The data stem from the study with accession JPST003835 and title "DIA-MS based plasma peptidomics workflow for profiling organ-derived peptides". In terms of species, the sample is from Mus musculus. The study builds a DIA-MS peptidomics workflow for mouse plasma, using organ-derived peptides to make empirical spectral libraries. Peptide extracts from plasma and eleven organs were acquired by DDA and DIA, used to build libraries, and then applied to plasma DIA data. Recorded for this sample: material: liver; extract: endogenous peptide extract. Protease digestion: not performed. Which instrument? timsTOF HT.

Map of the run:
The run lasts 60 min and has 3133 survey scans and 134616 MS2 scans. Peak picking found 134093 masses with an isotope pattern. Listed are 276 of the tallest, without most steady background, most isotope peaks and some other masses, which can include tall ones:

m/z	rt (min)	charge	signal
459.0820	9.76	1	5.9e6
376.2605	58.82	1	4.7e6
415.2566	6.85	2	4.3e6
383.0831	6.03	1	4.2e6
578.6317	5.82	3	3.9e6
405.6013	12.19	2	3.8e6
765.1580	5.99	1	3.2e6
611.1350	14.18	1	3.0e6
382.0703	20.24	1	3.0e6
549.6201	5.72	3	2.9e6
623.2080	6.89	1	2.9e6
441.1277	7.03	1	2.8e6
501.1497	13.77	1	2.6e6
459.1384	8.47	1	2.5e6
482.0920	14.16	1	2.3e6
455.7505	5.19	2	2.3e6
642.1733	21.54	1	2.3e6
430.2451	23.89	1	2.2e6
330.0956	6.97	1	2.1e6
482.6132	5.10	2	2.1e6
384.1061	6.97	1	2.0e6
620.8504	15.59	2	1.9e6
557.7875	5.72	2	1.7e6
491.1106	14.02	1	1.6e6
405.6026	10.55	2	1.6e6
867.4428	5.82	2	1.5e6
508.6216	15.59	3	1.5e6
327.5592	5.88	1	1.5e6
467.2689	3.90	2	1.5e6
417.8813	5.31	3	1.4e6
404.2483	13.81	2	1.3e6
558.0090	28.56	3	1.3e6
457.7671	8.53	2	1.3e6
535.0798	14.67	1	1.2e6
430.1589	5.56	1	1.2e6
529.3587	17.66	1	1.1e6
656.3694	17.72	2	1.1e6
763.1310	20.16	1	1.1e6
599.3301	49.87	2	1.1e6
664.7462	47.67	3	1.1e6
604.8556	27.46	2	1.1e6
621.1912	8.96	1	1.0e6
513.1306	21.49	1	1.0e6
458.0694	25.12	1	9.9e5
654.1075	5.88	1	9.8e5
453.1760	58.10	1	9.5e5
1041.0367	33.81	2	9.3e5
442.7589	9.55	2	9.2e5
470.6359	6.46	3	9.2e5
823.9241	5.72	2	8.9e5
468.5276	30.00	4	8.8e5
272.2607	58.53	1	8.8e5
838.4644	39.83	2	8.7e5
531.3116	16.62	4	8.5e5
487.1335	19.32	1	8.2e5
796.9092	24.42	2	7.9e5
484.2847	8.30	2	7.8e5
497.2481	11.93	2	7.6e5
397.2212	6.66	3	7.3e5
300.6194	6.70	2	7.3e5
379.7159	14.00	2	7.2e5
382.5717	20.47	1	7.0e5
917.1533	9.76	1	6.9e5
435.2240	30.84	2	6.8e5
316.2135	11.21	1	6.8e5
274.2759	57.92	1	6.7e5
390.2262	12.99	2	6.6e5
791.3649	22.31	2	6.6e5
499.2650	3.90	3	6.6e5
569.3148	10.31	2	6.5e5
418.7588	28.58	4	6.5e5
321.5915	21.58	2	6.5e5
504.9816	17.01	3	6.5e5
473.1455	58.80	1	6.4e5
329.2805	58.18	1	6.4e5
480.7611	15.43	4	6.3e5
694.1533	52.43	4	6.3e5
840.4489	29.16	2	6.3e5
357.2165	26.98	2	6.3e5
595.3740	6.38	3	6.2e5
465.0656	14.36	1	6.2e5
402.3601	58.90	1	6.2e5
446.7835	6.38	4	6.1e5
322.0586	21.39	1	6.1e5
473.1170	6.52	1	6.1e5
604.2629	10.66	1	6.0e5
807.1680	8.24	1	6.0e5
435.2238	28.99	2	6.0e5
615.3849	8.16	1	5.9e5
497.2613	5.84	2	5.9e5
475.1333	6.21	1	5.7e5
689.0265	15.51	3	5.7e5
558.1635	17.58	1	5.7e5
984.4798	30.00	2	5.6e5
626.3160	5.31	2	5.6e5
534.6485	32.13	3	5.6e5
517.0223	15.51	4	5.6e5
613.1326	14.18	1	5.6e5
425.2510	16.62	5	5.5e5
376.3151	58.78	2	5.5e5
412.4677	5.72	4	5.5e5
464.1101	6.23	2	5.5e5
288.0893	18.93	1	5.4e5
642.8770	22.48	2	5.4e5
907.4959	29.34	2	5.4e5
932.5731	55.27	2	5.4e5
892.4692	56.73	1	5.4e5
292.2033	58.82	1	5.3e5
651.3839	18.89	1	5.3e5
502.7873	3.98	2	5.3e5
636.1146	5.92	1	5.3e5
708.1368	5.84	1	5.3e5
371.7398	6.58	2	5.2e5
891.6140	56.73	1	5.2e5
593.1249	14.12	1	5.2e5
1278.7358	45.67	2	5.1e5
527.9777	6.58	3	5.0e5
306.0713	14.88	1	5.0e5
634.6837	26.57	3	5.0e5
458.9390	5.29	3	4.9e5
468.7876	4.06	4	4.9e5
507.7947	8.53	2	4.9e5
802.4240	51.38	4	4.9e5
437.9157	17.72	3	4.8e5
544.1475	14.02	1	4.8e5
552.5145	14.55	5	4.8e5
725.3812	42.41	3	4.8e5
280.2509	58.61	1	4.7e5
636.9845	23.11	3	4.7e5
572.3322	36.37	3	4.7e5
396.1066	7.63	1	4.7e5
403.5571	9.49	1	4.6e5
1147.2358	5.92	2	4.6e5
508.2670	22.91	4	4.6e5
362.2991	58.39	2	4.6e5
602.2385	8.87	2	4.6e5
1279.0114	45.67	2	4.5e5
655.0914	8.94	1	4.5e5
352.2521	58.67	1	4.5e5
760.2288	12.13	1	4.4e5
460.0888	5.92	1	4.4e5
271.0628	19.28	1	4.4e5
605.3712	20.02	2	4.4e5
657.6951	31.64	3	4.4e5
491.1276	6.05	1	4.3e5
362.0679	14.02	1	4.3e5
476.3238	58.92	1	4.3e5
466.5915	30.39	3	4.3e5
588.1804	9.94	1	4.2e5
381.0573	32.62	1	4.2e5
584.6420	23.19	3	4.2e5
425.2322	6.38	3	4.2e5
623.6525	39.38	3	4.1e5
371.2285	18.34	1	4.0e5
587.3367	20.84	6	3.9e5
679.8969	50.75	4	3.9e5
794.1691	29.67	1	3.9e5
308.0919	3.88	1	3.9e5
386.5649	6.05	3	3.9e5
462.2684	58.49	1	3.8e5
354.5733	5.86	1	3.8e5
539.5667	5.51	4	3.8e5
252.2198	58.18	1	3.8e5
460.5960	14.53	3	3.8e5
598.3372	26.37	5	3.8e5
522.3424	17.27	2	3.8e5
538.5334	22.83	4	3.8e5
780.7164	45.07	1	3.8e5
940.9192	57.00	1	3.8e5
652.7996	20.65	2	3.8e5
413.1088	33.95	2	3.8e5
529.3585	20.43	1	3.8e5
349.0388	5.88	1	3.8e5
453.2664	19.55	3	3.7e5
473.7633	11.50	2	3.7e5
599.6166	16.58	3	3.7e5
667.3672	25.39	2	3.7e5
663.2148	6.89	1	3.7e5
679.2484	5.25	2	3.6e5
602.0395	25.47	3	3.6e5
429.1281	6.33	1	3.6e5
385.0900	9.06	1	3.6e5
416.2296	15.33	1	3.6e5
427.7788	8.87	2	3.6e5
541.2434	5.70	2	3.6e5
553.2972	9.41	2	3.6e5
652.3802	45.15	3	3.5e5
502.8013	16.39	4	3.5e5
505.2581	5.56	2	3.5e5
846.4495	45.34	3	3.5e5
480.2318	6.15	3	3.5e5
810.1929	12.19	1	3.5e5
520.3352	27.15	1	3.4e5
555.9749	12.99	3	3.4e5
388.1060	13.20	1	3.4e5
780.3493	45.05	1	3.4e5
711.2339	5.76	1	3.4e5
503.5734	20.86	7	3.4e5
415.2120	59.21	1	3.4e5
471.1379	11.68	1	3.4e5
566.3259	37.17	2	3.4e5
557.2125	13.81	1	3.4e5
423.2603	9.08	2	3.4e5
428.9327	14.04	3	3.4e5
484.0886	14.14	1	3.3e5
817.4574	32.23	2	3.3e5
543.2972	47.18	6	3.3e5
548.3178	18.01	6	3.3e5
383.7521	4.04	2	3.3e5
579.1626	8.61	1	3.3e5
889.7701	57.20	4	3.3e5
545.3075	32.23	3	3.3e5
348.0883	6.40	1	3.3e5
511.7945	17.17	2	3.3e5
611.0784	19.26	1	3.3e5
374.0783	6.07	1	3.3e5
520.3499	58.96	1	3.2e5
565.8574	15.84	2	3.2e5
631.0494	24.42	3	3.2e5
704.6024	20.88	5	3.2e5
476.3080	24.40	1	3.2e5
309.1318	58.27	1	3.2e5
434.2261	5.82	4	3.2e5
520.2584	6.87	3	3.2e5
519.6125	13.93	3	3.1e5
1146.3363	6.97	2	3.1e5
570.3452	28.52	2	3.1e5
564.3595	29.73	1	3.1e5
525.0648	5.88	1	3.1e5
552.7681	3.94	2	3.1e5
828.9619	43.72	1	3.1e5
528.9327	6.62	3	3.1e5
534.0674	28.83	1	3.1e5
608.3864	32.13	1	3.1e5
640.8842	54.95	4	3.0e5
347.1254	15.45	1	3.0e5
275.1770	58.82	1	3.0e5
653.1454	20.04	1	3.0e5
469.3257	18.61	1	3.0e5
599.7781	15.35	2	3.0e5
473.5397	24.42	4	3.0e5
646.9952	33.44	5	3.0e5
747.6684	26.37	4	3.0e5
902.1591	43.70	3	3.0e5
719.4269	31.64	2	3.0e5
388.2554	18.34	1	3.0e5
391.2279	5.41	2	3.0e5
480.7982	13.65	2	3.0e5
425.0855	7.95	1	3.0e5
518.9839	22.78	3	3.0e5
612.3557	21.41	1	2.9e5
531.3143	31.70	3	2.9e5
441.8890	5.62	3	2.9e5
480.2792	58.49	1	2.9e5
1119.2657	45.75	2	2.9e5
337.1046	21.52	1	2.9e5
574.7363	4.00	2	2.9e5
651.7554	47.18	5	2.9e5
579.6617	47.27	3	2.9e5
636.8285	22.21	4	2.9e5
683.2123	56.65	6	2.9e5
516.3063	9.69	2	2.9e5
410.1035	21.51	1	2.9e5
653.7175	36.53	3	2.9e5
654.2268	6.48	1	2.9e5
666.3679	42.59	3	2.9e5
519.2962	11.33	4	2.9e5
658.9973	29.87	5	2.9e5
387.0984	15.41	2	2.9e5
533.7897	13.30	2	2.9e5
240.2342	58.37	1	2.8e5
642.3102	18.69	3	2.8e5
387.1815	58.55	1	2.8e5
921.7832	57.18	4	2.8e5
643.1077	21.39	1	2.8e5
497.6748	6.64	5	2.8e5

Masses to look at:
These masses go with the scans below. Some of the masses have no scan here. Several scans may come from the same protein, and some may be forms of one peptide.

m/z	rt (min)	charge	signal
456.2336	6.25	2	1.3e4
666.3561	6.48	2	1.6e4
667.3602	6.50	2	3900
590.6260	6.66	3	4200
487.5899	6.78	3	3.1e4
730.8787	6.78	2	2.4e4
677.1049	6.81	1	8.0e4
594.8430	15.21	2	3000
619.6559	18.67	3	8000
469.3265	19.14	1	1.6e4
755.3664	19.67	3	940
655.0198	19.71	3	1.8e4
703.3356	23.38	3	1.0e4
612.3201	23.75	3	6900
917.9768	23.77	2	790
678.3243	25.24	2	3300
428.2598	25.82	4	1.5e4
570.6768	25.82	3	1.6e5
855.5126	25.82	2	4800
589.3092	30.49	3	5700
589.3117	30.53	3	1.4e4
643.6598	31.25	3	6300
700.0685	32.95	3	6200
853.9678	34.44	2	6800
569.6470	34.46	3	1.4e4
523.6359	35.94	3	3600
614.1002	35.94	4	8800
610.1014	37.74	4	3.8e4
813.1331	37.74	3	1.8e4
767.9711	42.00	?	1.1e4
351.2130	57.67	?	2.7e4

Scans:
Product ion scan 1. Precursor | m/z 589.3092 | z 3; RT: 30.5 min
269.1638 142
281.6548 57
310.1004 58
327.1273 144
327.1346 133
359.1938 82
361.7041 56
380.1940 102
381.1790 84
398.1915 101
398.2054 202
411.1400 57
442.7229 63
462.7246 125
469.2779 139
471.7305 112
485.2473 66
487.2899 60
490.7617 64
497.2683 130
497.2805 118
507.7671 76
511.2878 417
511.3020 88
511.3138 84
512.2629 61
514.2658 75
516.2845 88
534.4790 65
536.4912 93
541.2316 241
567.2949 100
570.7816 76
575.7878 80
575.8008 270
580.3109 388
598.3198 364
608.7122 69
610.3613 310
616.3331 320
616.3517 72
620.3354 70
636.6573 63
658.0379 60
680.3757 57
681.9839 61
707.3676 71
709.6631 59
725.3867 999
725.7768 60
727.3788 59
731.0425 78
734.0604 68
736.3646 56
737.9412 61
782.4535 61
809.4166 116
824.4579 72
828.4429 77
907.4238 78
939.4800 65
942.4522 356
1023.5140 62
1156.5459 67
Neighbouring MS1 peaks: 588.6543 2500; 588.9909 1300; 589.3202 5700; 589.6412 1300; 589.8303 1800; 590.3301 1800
Suggested sequence: EKSGLTPNDVDVIELH
ID confidence: 99%
Runners-up: none
Protein: Sterol carrier protein 2 (Scp2, P32020)
Fragment assignments:
- y2, 269.1638
- internal SGLT, 359.1938
- y3-H2O, 380.1940
- y3, 398.2054
- b9-H2O++, 462.7246
- b9++, 471.7305
- b5-H2O, 497.2683
- y4, 511.2878
- b10-H2O++, 512.2629
- y10++, 575.7878
- b6-H2O, 598.3198
- y5, 610.3613
- b6, 616.3331
- y6-H2O, 707.3676
- y6, 725.3867
- b8-H2O, 809.4166
- y7, 824.4579
- y8, 939.4800
- b9, 942.4522
- b10-H2O, 1023.5140
- b11, 1156.5459

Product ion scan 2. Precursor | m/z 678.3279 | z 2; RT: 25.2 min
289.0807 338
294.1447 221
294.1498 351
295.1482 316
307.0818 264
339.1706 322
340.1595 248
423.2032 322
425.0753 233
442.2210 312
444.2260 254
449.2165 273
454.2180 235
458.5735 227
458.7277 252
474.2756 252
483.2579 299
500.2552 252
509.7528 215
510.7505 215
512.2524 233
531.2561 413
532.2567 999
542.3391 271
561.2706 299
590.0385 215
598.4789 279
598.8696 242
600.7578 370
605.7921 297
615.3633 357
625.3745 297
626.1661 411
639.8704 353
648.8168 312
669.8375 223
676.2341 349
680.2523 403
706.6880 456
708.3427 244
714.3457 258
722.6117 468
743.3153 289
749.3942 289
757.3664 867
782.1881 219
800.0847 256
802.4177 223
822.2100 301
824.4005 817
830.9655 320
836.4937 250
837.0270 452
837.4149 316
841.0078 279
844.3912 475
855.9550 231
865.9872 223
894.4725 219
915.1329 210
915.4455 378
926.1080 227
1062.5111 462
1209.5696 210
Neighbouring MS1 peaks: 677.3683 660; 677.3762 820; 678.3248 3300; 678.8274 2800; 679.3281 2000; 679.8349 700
Suggested sequence: TGKMNPQSAFFQ
ID confidence: 99%
Runners-up: none
Protein: Sterol carrier protein 2 (Scp2, P32020)
Fragment assignments:
- y2, 294.1447
- y3-H2O, 423.2032
- b9-H2O++, 449.2165
- y4, 512.2524
- internal PQSAF, 531.2561
- b5, 532.2567
- b7, 757.3664
- y7, 824.4005
- b8, 844.3912
- b9, 915.4455
- b10, 1062.5111
- b11, 1209.5696

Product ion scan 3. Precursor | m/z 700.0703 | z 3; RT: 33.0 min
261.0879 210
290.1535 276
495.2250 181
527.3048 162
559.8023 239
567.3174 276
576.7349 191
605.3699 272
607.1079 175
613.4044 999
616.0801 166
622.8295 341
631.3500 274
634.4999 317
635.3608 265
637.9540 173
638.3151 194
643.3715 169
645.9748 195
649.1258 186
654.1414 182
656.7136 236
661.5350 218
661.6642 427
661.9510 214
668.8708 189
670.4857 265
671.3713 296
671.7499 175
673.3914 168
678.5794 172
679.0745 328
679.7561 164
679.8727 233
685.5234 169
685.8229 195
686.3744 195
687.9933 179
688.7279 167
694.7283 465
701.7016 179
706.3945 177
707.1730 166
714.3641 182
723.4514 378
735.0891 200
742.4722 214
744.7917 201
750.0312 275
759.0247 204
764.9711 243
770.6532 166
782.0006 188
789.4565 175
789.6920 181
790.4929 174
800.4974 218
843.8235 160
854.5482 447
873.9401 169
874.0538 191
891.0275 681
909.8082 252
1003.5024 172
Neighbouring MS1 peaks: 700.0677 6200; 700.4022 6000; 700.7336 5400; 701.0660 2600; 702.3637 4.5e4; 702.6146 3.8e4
Suggested sequence: M[Oxidation]GLAMKLQNLQLQPGKAKL
ID confidence: 80%
Runners-up: MGLAM[Oxidation]KLQNLQLQPGKAKL (confidence 10%)
Same sequence; the site is what is uncertain.
Protein: Sterol carrier protein 2 (Scp2, P32020)
Fragment assignments, taking the likeliest candidate:
- a3, 290.1535
- y11++, 605.3699
- y6, 613.4044
- b11++, 622.8295
- y8, 854.5482
- y16++, 891.0275
- b9, 1003.5024

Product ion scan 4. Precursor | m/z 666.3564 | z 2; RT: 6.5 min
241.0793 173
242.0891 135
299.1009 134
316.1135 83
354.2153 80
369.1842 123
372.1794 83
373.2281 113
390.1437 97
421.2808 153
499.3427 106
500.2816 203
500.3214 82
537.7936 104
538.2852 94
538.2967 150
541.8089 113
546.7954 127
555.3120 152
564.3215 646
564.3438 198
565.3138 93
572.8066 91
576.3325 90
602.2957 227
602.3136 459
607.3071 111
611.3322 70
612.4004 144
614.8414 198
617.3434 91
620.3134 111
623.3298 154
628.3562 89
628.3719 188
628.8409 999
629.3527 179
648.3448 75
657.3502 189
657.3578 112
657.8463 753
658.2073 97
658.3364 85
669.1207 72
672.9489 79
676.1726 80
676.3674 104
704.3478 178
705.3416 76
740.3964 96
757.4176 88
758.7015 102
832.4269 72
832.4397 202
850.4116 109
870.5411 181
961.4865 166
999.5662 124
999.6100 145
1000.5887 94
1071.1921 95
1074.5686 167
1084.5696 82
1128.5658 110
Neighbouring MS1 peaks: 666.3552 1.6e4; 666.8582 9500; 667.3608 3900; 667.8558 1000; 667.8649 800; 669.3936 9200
Suggested sequence: KEIEKKLEEEG
ID confidence: 99%
Runners-up: none
Protein: Sterol carrier protein 2 (Scp2, P32020)
Fragment assignments:
- y3-H2O, 316.1135
- internal EIE, 372.1794
- y9++, 537.7936
- b9-H2O++, 555.3120
- b9++, 564.3215
- y10++, 602.3136
- b5, 628.3719
- b10++, 628.8409
- prec-H2O++, 657.3502
- prec-NH3++, 657.8463
- y6, 704.3478
- y7, 832.4397
- y8, 961.4865
- y9, 1074.5686

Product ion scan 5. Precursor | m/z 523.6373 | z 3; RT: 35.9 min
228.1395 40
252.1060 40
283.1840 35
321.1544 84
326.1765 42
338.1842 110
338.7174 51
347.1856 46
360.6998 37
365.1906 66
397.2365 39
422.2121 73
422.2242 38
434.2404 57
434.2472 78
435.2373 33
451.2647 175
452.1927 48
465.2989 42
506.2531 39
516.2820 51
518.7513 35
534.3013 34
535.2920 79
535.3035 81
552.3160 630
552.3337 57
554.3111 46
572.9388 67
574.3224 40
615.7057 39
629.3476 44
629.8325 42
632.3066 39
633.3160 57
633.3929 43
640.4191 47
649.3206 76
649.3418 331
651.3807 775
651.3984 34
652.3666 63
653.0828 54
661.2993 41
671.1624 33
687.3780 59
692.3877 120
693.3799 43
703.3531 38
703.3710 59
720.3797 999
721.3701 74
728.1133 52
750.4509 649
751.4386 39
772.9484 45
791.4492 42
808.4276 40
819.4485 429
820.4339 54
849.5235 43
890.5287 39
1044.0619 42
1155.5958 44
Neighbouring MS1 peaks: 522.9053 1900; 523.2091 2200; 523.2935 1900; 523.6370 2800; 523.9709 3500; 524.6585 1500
Suggested sequence: HNLGLGGAVVVTLYR
ID confidence: 99%
Runners-up: none
Protein: Sterol carrier protein 2 (Scp2, P32020)
Fragment assignments:
- b2, 252.1060
- y2-NH3, 321.1544
- y2, 338.1842
- b3-H2O, 347.1856
- b8++, 360.6998
- b3, 365.1906
- b4, 422.2121
- y3-NH3, 434.2404
- y3, 451.2647
- y4-H2O, 534.3013
- y4-NH3, 535.2920
- b5, 535.3035
- y4, 552.3160
- b7-NH3, 632.3066
- b7, 649.3418
- y5, 651.3807
- a8, 692.3877
- b8-NH3, 703.3531
- b8, 720.3797
- y6, 750.4509
- a9, 791.4492
- b9, 819.4485
- y7, 849.5235

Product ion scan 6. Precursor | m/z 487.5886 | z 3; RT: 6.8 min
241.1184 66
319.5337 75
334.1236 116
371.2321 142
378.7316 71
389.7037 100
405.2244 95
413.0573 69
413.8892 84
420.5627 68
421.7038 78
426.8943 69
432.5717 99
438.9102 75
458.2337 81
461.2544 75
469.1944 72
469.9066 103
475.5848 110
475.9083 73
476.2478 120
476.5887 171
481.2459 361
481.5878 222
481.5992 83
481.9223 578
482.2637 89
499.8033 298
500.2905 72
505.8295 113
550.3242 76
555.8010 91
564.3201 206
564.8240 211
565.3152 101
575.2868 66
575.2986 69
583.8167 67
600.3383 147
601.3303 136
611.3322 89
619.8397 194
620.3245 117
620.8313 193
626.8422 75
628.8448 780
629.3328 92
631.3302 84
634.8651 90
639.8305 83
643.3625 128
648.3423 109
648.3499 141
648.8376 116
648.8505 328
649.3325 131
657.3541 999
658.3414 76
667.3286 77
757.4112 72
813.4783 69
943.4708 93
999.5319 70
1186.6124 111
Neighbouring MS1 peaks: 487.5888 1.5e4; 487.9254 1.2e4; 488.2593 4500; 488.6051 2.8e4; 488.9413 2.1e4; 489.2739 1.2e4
Suggested sequence: KEIEKKLEEEGE
ID confidence: 99%
Runners-up: none
Protein: Sterol carrier protein 2 (Scp2, P32020)
Fragment assignments:
- b2-NH3, 241.1184
- y3, 334.1236
- b3, 371.2321
- b6++, 378.7316
- y8++, 481.2459
- prec-H2O+++, 481.5878
- b4-H2O, 482.2637
- b8++, 499.8033
- b9-NH3++, 555.8010
- b9++, 564.3201
- b9++ M+1, 564.8240
- b5-NH3, 611.3322
- b10-H2O++, 619.8397
- b10-NH3++, 620.3245
- b10++, 628.8448
- b11-H2O++, 648.3423
- b11-NH3++, 648.8376
- b11++, 657.3541
- y8-H2O, 943.4708

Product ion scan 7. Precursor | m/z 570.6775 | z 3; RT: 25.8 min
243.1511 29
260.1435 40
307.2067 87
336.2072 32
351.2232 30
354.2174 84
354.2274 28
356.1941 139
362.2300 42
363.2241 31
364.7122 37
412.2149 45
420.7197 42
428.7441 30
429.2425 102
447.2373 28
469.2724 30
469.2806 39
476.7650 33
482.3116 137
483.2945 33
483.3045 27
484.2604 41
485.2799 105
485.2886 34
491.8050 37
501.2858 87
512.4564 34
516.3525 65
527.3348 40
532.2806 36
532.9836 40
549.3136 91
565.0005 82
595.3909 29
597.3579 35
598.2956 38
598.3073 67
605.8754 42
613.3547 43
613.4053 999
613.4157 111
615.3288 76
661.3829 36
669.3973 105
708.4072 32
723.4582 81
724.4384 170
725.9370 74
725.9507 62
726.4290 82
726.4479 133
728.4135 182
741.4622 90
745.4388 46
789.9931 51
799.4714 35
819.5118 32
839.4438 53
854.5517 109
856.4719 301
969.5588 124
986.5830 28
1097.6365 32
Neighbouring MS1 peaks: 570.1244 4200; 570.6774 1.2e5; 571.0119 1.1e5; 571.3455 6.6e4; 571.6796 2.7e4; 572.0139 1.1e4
Suggested sequence: MKLQNLQLQPGKAKL
ID confidence: 99%
Runners-up: none
Protein: Sterol carrier protein 2 (Scp2, P32020)
Fragment assignments:
- b2, 260.1435
- y6++, 307.2067
- internal PGKA, 354.2174
- internal LQN, 356.1941
- b6++, 364.7122
- b7++, 428.7441
- internal LQNL, 469.2806
- b8-NH3++, 476.7650
- internal PGKAK, 482.3116
- y9-NH3++, 483.2945
- b4-NH3, 484.2604
- b8++, 485.2799
- y9++, 491.8050
- b4, 501.2858
- y5, 516.3525
- b9++, 549.3136
- prec-NH3+++, 565.0005
- b5-NH3, 598.3073
- y6, 613.4053
- b5, 615.3288
- y12++, 669.3973
- y7-NH3, 724.4384
- y13++, 725.9370
- b6, 728.4135
- y7, 741.4622
- y14++, 789.9931
- b7-NH3, 839.4438
- y8, 854.5517
- b7, 856.4719
- b8, 969.5588

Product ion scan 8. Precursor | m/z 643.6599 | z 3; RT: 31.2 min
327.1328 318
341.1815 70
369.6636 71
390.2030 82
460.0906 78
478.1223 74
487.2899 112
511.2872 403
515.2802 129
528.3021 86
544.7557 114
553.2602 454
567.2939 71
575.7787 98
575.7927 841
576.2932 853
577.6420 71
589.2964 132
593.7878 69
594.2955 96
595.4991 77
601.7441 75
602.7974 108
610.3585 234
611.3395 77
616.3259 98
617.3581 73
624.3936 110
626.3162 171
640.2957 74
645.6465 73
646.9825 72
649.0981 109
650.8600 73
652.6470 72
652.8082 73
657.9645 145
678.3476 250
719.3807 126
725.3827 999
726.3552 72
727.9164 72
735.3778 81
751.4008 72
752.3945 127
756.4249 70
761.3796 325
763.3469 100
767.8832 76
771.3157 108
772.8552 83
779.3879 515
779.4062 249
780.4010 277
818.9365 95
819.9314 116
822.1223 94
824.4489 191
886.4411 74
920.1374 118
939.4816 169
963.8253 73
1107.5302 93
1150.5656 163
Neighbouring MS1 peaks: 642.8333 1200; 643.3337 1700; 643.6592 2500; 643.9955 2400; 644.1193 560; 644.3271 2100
Against scan 1, this peptide measures about 163.05 Da heavier. Recurring here: that scan's y4, y5, y6, y7, y8 and y10++. Moved by the same mass, divided by the ion's charge: that scan's b6 to 779.3879 (b7 here), b9++ to 553.2602 (b10++ here).
Suggested sequence: YEKSGLTPNDVDVIELH
ID confidence: 99%
Runners-up: none
Protein: Sterol carrier protein 2 (Scp2, P32020)
Fragment assignments:
- internal PND, 327.1328
- b7++, 390.2030
- y4, 511.2872
- b10-NH3++, 544.7557
- b10++, 553.2602
- y10++, 575.7927
- y10++ M+1, 576.2932
- b11-H2O++, 593.7878
- b11++, 602.7974
- y5, 610.3585
- y11++, 626.3162
- internal PNDVDV, 640.2957
- b6, 678.3476
- y6, 725.3827
- a7, 751.4008
- b7-H2O, 761.3796
- b7, 779.3879
- y15++, 818.9365
- y7, 824.4489
- y8, 939.4816
- y10, 1150.5656

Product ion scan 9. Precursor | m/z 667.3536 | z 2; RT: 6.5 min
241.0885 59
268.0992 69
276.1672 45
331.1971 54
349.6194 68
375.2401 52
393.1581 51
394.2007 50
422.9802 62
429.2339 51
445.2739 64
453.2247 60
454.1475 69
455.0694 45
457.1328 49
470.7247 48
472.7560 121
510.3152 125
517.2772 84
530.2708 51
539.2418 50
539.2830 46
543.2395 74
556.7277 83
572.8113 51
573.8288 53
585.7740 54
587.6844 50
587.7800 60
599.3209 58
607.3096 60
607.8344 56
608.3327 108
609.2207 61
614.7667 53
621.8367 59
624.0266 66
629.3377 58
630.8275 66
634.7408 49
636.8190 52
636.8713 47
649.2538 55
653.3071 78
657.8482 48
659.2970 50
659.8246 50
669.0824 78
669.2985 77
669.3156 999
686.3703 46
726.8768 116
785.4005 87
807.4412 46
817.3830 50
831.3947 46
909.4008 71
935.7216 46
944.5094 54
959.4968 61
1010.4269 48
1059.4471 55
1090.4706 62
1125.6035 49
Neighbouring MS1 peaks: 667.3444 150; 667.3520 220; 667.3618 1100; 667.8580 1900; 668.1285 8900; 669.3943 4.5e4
Suggested sequence: FKVKDGPGGKEAT
ID confidence: 90%
Runners-up: none
Protein: Sterol carrier protein 2 (Scp2, P32020)
Fragment assignments:
- b2, 276.1672
- b3, 375.2401
- b12-NH3++, 599.3209
- b12++, 607.8344
- y9, 831.3947
- y10, 959.4968
- b11-H2O, 1125.6035

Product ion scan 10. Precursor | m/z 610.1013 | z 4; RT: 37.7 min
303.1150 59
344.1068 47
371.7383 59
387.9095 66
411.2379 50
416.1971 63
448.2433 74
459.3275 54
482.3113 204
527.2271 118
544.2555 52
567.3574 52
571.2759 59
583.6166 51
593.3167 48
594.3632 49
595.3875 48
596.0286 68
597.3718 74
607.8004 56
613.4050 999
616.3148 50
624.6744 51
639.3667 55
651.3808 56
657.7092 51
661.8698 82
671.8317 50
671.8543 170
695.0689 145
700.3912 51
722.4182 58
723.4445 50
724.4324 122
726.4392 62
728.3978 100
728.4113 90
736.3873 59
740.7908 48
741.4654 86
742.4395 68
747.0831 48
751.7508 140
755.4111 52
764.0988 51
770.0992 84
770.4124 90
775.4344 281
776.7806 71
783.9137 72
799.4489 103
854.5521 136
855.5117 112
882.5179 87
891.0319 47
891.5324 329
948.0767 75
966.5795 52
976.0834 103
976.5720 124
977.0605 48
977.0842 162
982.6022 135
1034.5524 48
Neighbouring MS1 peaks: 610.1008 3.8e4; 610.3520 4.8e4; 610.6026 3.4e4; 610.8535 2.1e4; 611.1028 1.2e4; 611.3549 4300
Against scan 7, the neutral mass is about 727.37 Da heavier. The peaks in common include that scan's y6, y7 and y8. Moved by the same mass, divided by the ion's charge: that scan's b6++ to 728.3978 (b14++ here).
Suggested sequence: IAGNMGLAMKLQNLQLQPGKAKL
ID confidence: 99%
Runners-up: none
Protein: Sterol carrier protein 2 (Scp2, P32020)
Fragment assignments:
- internal GNM, 303.1150
- internal QPGK, 411.2379
- internal NMGL, 416.1971
- y4, 459.3275
- internal PGKAK, 482.3113
- b6-NH3, 527.2271
- b6, 544.2555
- y16+++, 594.3632
- y6, 613.4050
- b13++, 671.8543
- y7-NH3, 724.4324
- b14++, 728.3978
- y7, 741.4654
- y21+++, 751.7508
- y22+++, 775.4344
- b15-NH3++, 783.9137
- y8, 854.5521
- y15++, 855.5117
- y16-NH3++, 882.5179
- y16++, 891.0319
- y18++, 976.0834
- y9, 982.6022

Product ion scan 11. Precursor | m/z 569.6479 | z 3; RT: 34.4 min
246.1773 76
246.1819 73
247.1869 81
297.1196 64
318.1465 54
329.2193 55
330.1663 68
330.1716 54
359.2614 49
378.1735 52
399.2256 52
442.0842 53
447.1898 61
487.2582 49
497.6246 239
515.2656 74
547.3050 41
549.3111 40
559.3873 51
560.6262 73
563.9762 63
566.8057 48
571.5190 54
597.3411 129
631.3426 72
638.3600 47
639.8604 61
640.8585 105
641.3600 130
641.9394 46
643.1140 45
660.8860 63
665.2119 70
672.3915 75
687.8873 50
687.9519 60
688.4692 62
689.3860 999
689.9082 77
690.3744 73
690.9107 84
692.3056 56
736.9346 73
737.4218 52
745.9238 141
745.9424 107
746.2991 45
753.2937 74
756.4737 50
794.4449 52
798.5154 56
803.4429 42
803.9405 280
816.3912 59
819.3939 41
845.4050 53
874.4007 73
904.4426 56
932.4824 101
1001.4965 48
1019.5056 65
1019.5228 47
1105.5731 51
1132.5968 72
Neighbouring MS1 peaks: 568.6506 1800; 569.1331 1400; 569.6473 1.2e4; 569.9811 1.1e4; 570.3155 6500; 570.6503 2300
Suggested sequence: TDLPSTFEEKSIIKV
ID confidence: 99%
Runners-up: none
Protein: Sterol carrier protein 2 (Scp2, P32020)
Fragment assignments:
- y2, 246.1819
- internal KSI, 329.2193
- b3, 330.1663
- y3, 359.2614
- internal LPST, 399.2256
- y13+++, 497.6246
- y5, 559.3873
- prec-NH3+++, 563.9762
- y10++, 597.3411
- y11++, 640.8585
- y11++ M+1, 641.3600
- y12++, 689.3860
- y13-NH3++, 737.4218
- y13++, 745.9238
- y14-H2O++, 794.4449
- y7-H2O, 798.5154
- y14++, 803.4429

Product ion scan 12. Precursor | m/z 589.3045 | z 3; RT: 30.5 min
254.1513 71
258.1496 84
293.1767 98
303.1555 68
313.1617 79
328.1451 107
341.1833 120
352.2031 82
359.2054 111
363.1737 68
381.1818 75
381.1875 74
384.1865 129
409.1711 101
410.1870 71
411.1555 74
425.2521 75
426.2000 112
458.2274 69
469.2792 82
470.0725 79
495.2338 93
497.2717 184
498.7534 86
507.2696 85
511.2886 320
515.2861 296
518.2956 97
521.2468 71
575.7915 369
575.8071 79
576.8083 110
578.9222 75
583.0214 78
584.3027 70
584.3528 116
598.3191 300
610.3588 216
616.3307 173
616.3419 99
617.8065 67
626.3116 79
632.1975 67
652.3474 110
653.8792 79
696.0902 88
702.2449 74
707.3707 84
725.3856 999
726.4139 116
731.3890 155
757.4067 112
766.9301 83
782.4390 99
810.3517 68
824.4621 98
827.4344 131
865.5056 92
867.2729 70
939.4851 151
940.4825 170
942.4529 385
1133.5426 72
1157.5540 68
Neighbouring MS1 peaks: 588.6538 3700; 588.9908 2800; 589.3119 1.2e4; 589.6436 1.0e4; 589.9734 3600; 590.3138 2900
Same precursor as scan 1 and at about the same time. Recurring here: that scan's b6, b9, y4, y5, y6, y7, y8 and y10++.
Suggested sequence: EKSGLTPNDVDVIELH
ID confidence: 99%
Runners-up: none
Protein: Sterol carrier protein 2 (Scp2, P32020)
Fragment assignments:
- b2, 258.1496
- b3-NH3, 328.1451
- b4-H2O, 384.1865
- internal PNDV, 426.2000
- b5-H2O, 497.2717
- y4, 511.2886
- b5, 515.2861
- y10++, 575.7915
- b6-H2O, 598.3191
- y5, 610.3588
- b6, 616.3307
- y11-NH3++, 617.8065
- y11++, 626.3116
- y6-H2O, 707.3707
- y6, 725.3856
- y7, 824.4621
- b8, 827.4344
- y8, 939.4851
- y8 M+1, 940.4825
- b9, 942.4529
- y10-NH3, 1133.5426

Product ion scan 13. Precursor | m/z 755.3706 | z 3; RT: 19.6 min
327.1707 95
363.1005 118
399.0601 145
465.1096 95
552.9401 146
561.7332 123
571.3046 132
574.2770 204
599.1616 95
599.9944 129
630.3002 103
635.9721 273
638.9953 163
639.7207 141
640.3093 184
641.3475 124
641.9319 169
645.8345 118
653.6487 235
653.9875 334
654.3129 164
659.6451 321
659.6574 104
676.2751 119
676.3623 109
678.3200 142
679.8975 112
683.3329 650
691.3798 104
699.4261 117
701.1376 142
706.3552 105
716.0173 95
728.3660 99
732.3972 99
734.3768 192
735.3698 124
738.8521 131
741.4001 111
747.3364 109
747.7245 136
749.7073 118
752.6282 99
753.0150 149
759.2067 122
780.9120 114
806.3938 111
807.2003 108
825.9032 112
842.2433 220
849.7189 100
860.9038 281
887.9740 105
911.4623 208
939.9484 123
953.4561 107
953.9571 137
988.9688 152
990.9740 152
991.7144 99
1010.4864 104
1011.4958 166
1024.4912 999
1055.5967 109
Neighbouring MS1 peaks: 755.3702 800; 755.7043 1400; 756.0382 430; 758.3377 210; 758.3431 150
Suggested sequence: RM[Oxidation]GFPEAASSFRTHQVSAAPT
ID confidence: 60%
Runners-up: none
Protein: Sterol carrier protein 2 (Scp2, P32020), if the peptide is right
Fragment assignments:
- y9, 911.4623
- b17++, 953.4561
- b17++ M+1, 953.9571
- b18++, 988.9688
- b19++, 1024.4912

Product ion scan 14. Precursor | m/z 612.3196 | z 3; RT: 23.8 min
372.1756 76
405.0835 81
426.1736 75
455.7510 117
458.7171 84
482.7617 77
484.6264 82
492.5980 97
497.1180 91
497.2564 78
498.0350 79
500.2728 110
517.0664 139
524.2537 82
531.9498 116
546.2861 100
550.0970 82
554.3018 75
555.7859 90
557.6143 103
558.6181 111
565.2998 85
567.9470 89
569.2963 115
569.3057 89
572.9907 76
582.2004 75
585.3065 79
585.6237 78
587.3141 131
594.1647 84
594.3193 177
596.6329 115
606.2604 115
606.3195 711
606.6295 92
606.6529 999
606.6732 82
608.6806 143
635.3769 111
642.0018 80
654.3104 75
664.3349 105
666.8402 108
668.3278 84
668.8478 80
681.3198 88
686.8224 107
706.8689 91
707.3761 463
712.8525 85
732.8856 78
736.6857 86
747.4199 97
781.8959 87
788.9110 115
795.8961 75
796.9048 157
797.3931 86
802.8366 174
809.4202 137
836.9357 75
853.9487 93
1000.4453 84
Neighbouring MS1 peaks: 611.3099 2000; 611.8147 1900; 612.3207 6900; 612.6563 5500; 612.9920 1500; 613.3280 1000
Suggested sequence: EIEKKLEEEGEQFVK
ID confidence: 90%
Runners-up: none
Protein: Sterol carrier protein 2 (Scp2, P32020)
Fragment assignments:
- b3, 372.1756
- b4, 500.2728
- b9-H2O++, 555.7859
- y14+++, 569.3057
- prec-H2O+++, 606.3195
- prec-NH3+++, 606.6529
- y6, 707.3761
- b12-H2O++, 712.8525
- y13++, 796.9048

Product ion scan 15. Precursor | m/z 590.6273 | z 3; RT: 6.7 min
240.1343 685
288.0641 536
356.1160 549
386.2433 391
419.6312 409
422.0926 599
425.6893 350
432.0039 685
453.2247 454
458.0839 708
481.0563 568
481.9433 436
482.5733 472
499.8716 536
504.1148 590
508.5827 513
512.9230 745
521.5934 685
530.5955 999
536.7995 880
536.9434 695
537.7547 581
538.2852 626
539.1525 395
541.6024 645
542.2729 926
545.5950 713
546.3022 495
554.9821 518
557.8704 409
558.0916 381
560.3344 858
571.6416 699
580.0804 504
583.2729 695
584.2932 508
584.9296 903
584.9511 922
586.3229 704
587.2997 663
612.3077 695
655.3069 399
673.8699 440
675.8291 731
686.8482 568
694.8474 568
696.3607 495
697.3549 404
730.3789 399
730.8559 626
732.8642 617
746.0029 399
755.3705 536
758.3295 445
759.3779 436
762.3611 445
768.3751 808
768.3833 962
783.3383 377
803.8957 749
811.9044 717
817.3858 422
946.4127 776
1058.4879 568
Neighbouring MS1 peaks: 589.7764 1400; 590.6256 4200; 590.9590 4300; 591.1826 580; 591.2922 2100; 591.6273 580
Suggested sequence: YAGKEHMEKYGTKVE
ID confidence: 98%
Runners-up: none
Protein: Sterol carrier protein 2 (Scp2, P32020)
Fragment assignments:
- b9++, 537.7547
- prec-NH3+++, 584.9511
- y11++, 675.8291
- y6, 696.3607
- y12-H2O++, 730.8559
- y13-H2O++, 759.3779
- b13++, 762.3611
- y13++, 768.3833
- y14++, 803.8957
- b14++, 811.9044
- b8, 946.4127

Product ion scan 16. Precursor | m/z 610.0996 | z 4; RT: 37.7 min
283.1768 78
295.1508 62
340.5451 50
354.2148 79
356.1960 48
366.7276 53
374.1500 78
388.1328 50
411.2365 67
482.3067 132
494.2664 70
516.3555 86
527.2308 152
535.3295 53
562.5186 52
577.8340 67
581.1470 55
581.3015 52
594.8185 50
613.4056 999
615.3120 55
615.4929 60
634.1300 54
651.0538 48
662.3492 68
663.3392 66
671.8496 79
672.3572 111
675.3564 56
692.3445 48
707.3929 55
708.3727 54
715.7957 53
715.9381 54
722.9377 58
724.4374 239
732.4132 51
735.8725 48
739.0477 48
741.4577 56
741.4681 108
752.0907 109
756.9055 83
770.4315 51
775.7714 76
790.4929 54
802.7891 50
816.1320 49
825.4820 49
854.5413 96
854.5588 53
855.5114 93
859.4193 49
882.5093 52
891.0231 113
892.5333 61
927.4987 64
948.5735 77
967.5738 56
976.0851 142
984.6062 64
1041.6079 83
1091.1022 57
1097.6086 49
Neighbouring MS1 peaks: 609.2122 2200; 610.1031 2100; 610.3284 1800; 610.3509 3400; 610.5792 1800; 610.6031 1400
Same precursor as scan 10 and at about the same time. Shared peaks include scan 10's b13++, y6, y7, y8, y15++, y16++ and y18++.
Suggested sequence: IAGNMGLAMKLQNLQLQPGKAKL
ID confidence: 99%
Runners-up: none
Protein: Sterol carrier protein 2 (Scp2, P32020)
Fragment assignments:
- internal PGK, 283.1768
- internal PGKA, 354.2148
- b4, 356.1960
- internal AGNM, 374.1500
- internal QPGK, 411.2365
- internal PGKAK, 482.3067
- b10++, 494.2664
- y5, 516.3555
- b6-NH3, 527.2308
- y6, 613.4056
- y18+++, 651.0538
- b13-NH3++, 663.3392
- b13++, 671.8496
- b13++ M+1, 672.3572
- y7-NH3, 724.4374
- y7, 741.4577
- y8, 854.5413
- y15++, 855.5114
- b9, 859.4193
- y16-NH3++, 882.5093
- y16++, 891.0231
- y18-NH3++, 967.5738
- y18++, 976.0851
- y19++, 1041.6079

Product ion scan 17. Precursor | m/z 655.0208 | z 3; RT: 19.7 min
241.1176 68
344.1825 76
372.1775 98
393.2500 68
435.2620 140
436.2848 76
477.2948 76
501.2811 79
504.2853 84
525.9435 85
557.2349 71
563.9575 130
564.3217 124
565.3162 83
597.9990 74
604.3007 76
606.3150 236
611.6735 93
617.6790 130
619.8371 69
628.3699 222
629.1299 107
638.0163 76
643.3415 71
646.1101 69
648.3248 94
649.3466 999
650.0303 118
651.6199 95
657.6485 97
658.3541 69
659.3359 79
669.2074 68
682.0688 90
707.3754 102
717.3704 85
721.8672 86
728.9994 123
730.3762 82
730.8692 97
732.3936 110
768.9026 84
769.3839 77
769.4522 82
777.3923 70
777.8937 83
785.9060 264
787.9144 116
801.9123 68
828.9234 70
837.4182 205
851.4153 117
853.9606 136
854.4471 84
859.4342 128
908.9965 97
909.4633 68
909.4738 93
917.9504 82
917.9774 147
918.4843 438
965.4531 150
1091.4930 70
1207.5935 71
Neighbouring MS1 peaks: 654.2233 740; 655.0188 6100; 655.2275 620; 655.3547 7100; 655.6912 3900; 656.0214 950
Against scan 4, the neutral mass is about 631.34 Da heavier. Shared peaks include scan 4's b5 and b9++. Shifted by that mass, divided by the ion's charge: that scan's y10++ to 917.9774 (y15++ here).
Suggested sequence: KEIEKKLEEEGEQFVK
ID confidence: 99%
Runners-up: none
Protein: Sterol carrier protein 2 (Scp2, P32020)
Fragment assignments:
- b2-NH3, 241.1176
- internal EIE, 372.1775
- y3, 393.2500
- y4-NH3, 504.2853
- b9++, 564.3217
- y10++, 604.3007
- b10-H2O++, 619.8371
- b5, 628.3699
- prec-NH3+++, 649.3466
- y11-H2O++, 659.3359
- y6, 707.3754
- b12++, 721.8672
- y12++, 732.3936
- b13-NH3++, 777.3923
- b13-NH3++ M+1, 777.8937
- b13++, 785.9060
- y13-H2O++, 787.9144
- b14++, 859.4342
- y15-NH3++, 909.4633
- y15++, 917.9774
- y8, 965.4531
- y10, 1207.5935

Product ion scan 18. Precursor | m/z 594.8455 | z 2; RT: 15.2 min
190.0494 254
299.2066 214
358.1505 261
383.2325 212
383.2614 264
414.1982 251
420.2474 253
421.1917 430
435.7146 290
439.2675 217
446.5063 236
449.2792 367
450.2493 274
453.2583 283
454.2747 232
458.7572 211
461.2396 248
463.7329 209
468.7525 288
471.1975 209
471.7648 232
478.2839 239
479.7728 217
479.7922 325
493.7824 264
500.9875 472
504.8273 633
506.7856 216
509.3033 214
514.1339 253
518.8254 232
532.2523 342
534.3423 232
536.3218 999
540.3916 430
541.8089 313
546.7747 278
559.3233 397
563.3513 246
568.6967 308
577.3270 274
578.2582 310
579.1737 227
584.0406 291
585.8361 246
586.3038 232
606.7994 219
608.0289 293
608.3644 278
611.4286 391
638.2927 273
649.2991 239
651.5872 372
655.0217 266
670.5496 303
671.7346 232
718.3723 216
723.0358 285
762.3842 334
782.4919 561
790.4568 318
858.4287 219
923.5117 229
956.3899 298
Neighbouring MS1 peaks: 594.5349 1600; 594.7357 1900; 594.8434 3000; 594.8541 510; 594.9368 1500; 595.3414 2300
Suggested sequence: GKLKIAGNM[Oxidation]GLA
ID confidence: 99%
Runners-up: none
Protein: Sterol carrier protein 2 (Scp2, P32020)
Fragment assignments:
- b3, 299.2066
- b8-NH3++, 383.2325
- b10++, 493.7824
- b5, 540.3916
- b11-NH3++, 541.8089
- y6, 578.2582
- prec-H2O++, 585.8361
- b6, 611.4286
- y7, 649.2991
- y8, 762.3842
- b8, 782.4919

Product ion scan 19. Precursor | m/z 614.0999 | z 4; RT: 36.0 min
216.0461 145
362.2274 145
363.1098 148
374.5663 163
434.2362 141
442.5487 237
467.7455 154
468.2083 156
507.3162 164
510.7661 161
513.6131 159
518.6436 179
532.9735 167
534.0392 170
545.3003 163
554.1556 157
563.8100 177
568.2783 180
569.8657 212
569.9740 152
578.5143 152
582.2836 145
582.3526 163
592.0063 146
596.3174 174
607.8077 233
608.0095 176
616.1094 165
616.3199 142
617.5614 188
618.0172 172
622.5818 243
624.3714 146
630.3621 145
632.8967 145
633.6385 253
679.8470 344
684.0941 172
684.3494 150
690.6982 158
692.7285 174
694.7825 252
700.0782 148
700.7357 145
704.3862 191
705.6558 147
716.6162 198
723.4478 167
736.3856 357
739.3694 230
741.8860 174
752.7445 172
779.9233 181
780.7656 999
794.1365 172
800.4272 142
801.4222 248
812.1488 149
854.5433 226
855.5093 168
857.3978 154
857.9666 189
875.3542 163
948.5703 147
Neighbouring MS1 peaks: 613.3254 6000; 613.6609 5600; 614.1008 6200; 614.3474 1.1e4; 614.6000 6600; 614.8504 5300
Against scan 10, the neutral mass is about 15.99 Da heavier. The peaks in common include that scan's y8 and y15++. Shifted by that mass, divided by the ion's charge: that scan's b13++ to 679.8470, b14++ to 736.3856, y22+++ to 780.7656.
Suggested sequence: IAGNM[Oxidation]GLAMKLQNLQLQPGKAKL
ID confidence: 60%
Runners-up: IAGNMGLAM[Oxidation]KLQNLQLQPGKAKL (confidence 30%)
Same sequence; the site is what is uncertain.
Protein: Sterol carrier protein 2 (Scp2, P32020)
Fragment assignments, taking the likeliest candidate:
- b13++, 679.8470
- y19+++, 700.0782
- b14++, 736.3856
- y22+++, 780.7656
- b15++, 800.4272
- y8, 854.5433
- y15++, 855.5093
- b9-H2O, 857.3978

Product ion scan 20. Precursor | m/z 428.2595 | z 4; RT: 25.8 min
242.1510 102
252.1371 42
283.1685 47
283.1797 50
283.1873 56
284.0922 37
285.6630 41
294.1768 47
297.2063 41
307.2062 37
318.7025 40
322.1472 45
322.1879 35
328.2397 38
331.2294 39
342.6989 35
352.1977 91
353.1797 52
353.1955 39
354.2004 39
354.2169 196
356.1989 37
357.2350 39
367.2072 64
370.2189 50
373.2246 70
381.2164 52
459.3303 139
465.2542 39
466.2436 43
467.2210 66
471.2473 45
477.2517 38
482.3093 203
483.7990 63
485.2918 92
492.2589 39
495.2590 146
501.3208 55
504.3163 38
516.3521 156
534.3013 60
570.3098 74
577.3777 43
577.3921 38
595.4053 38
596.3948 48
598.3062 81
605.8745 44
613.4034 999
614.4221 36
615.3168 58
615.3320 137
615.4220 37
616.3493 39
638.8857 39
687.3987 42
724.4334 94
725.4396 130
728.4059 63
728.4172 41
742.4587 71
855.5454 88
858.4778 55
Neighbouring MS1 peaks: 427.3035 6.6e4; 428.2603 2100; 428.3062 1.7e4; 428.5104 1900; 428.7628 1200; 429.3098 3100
The same neutral mass as scan 7, in a different charge state and at about the same time. The peaks in common include scan 7's b5, b6, y5, y6 and y6++.
Suggested sequence: MKLQNLQLQPGKAKL
ID confidence: 99%
Runners-up: none
Protein: Sterol carrier protein 2 (Scp2, P32020)
Fragment assignments:
- internal PGK, 283.1797
- y6++, 307.2062
- y3, 331.2294
- internal PGKA, 354.2169
- b3-NH3, 356.1989
- b3, 373.2246
- y4, 459.3303
- internal PGKAK, 482.3093
- y5, 516.3521
- b5-NH3, 598.3062
- y6, 613.4034
- b5, 615.3320
- y7-NH3, 724.4334
- b6, 728.4172

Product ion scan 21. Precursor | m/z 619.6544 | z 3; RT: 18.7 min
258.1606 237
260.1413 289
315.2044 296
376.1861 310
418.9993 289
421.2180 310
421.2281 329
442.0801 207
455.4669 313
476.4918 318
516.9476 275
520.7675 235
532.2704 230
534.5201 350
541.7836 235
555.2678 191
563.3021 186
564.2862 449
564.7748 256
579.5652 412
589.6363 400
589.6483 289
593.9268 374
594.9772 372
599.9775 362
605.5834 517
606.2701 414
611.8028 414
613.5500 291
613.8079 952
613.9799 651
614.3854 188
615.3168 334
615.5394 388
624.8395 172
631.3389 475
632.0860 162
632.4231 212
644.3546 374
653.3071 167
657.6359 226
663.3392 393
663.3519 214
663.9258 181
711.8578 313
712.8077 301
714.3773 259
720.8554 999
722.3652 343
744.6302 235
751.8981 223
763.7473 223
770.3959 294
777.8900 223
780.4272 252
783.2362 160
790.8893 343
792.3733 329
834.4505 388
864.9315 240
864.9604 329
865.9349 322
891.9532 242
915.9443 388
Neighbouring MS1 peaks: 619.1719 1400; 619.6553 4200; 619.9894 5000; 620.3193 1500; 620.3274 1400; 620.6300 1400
Suggested sequence: KDGPGGKEATWVVDVKNG
ID confidence: 90%
Runners-up: none
Protein: Sterol carrier protein 2 (Scp2, P32020)
Fragment assignments:
- b8-H2O++, 376.1861
- y5, 532.2704
- b11-H2O++, 555.2678
- b11++, 564.2862
- b12++, 613.8079
- prec-NH3+++, 613.9799
- y6, 631.3389
- b13++, 663.3519
- b14-H2O++, 711.8578
- b14++, 720.8554
- b15++, 770.3959
- b16++, 834.4505
- y17++, 864.9315

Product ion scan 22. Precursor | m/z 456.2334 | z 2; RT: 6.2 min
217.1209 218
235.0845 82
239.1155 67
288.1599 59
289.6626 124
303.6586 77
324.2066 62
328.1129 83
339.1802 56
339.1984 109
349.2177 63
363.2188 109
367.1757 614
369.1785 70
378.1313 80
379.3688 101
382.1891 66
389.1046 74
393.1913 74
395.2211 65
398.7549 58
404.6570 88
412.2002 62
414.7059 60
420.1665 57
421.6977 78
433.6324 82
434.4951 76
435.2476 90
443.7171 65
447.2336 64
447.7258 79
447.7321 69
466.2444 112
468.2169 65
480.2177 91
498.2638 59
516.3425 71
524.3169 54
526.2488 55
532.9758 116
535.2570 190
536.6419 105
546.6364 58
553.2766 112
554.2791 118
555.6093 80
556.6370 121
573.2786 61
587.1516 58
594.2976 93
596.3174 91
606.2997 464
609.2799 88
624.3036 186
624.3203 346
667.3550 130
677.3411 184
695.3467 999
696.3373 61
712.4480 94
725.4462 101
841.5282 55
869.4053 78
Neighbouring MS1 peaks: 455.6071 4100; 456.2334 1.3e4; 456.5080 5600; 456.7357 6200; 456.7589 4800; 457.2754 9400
Suggested sequence: THQVSAAPT
ID confidence: 99%
Runners-up: none
Protein: Sterol carrier protein 2 (Scp2, P32020)
Fragment assignments:
- y2, 217.1209
- b2, 239.1155
- y3, 288.1599
- b6-H2O++, 303.6586
- a3, 339.1802
- b3, 367.1757
- prec-H2O++, 447.2336
- prec-NH3++, 447.7258
- prec-H2O++ M+1, 447.7321
- b4, 466.2444
- b5-H2O, 535.2570
- b5, 553.2766
- a6, 596.3174
- b6-H2O, 606.2997
- b6, 624.3036
- a7, 667.3550
- b7-H2O, 677.3411
- b7, 695.3467

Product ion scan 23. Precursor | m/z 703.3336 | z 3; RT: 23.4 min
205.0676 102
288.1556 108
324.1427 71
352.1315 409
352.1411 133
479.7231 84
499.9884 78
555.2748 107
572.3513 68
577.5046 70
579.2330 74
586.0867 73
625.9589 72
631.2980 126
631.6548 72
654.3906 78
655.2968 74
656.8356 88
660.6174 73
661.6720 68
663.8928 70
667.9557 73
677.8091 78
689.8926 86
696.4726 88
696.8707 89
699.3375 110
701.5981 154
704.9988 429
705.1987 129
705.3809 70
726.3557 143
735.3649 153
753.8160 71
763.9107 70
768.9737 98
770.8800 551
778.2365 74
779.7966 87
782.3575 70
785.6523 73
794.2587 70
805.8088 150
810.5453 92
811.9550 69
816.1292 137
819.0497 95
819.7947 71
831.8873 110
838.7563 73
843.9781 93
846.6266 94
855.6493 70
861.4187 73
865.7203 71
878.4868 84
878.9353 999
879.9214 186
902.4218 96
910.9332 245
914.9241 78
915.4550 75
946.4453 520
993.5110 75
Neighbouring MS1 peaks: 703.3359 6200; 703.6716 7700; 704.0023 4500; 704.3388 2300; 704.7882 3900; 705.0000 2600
Suggested sequence: M[Oxidation]GFPEAASSFRTHQVSAAPT
ID confidence: 90%
Runners-up: none
Protein: Sterol carrier protein 2 (Scp2, P32020)
Fragment assignments:
- b2, 205.0676
- y3, 288.1556
- a3, 324.1427
- b3, 352.1315
- b14++, 782.3575
- b15++, 831.8873
- y17++, 878.9353
- b17-NH3++, 902.4218
- b17++, 910.9332
- b18++, 946.4453

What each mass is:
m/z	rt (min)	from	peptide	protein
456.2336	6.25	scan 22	THQVSAAPT	Scp2
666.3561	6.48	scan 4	KEIEKKLEEEG	Scp2
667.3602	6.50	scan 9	FKVKDGPGGKEAT	Scp2
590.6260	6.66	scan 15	YAGKEHMEKYGTKVE	Scp2
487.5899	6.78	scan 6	KEIEKKLEEEGE	Scp2
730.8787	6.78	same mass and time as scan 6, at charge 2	KEIEKKLEEEGE	Scp2
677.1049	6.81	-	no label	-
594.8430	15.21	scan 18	GKLKIAGNM[Oxidation]GLA	Scp2
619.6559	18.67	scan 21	KDGPGGKEATWVVDVKNG	Scp2
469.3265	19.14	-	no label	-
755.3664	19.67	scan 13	RM[Oxidation]GFPEAASSFRTHQVSAAPT (uncertain)	Scp2, if the peptide is right
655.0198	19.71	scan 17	KEIEKKLEEEGEQFVK	Scp2
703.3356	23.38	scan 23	M[Oxidation]GFPEAASSFRTHQVSAAPT	Scp2
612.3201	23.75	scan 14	EIEKKLEEEGEQFVK	Scp2
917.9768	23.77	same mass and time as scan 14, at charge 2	EIEKKLEEEGEQFVK	Scp2
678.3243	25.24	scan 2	TGKMNPQSAFFQ	Scp2
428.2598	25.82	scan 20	MKLQNLQLQPGKAKL	Scp2
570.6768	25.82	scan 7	MKLQNLQLQPGKAKL	Scp2
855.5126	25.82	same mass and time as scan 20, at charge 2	MKLQNLQLQPGKAKL	Scp2
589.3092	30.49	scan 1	EKSGLTPNDVDVIELH	Scp2
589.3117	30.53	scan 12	EKSGLTPNDVDVIELH	Scp2
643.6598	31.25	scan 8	YEKSGLTPNDVDVIELH	Scp2
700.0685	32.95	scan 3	M[Oxidation]GLAMKLQNLQLQPGKAKL (site uncertain)	Scp2
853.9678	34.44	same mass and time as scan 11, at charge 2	TDLPSTFEEKSIIKV	Scp2
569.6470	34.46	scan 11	TDLPSTFEEKSIIKV	Scp2
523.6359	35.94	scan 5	HNLGLGGAVVVTLYR	Scp2
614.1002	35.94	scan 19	IAGNM[Oxidation]GLAMKLQNLQLQPGKAKL (site uncertain)	Scp2
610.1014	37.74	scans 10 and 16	IAGNMGLAMKLQNLQLQPGKAKL	Scp2
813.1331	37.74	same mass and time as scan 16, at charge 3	IAGNMGLAMKLQNLQLQPGKAKL	Scp2
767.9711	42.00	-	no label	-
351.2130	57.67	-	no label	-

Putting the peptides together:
- Scans 1, 2, 3, 4, 5, 6, 7, 8, 9, 10, 11, 12, 14, 15, 16, 17, 18, 19, 20, 21, 22 and 23: 18 peptides of Sterol carrier protein 2 (Scp2, P32020). These scans cover residues 165-179, 261-275, 289-305, 390-424, 438-453, 461-481 and 509-547 of its 547 residues. Scan 13 may belong here too.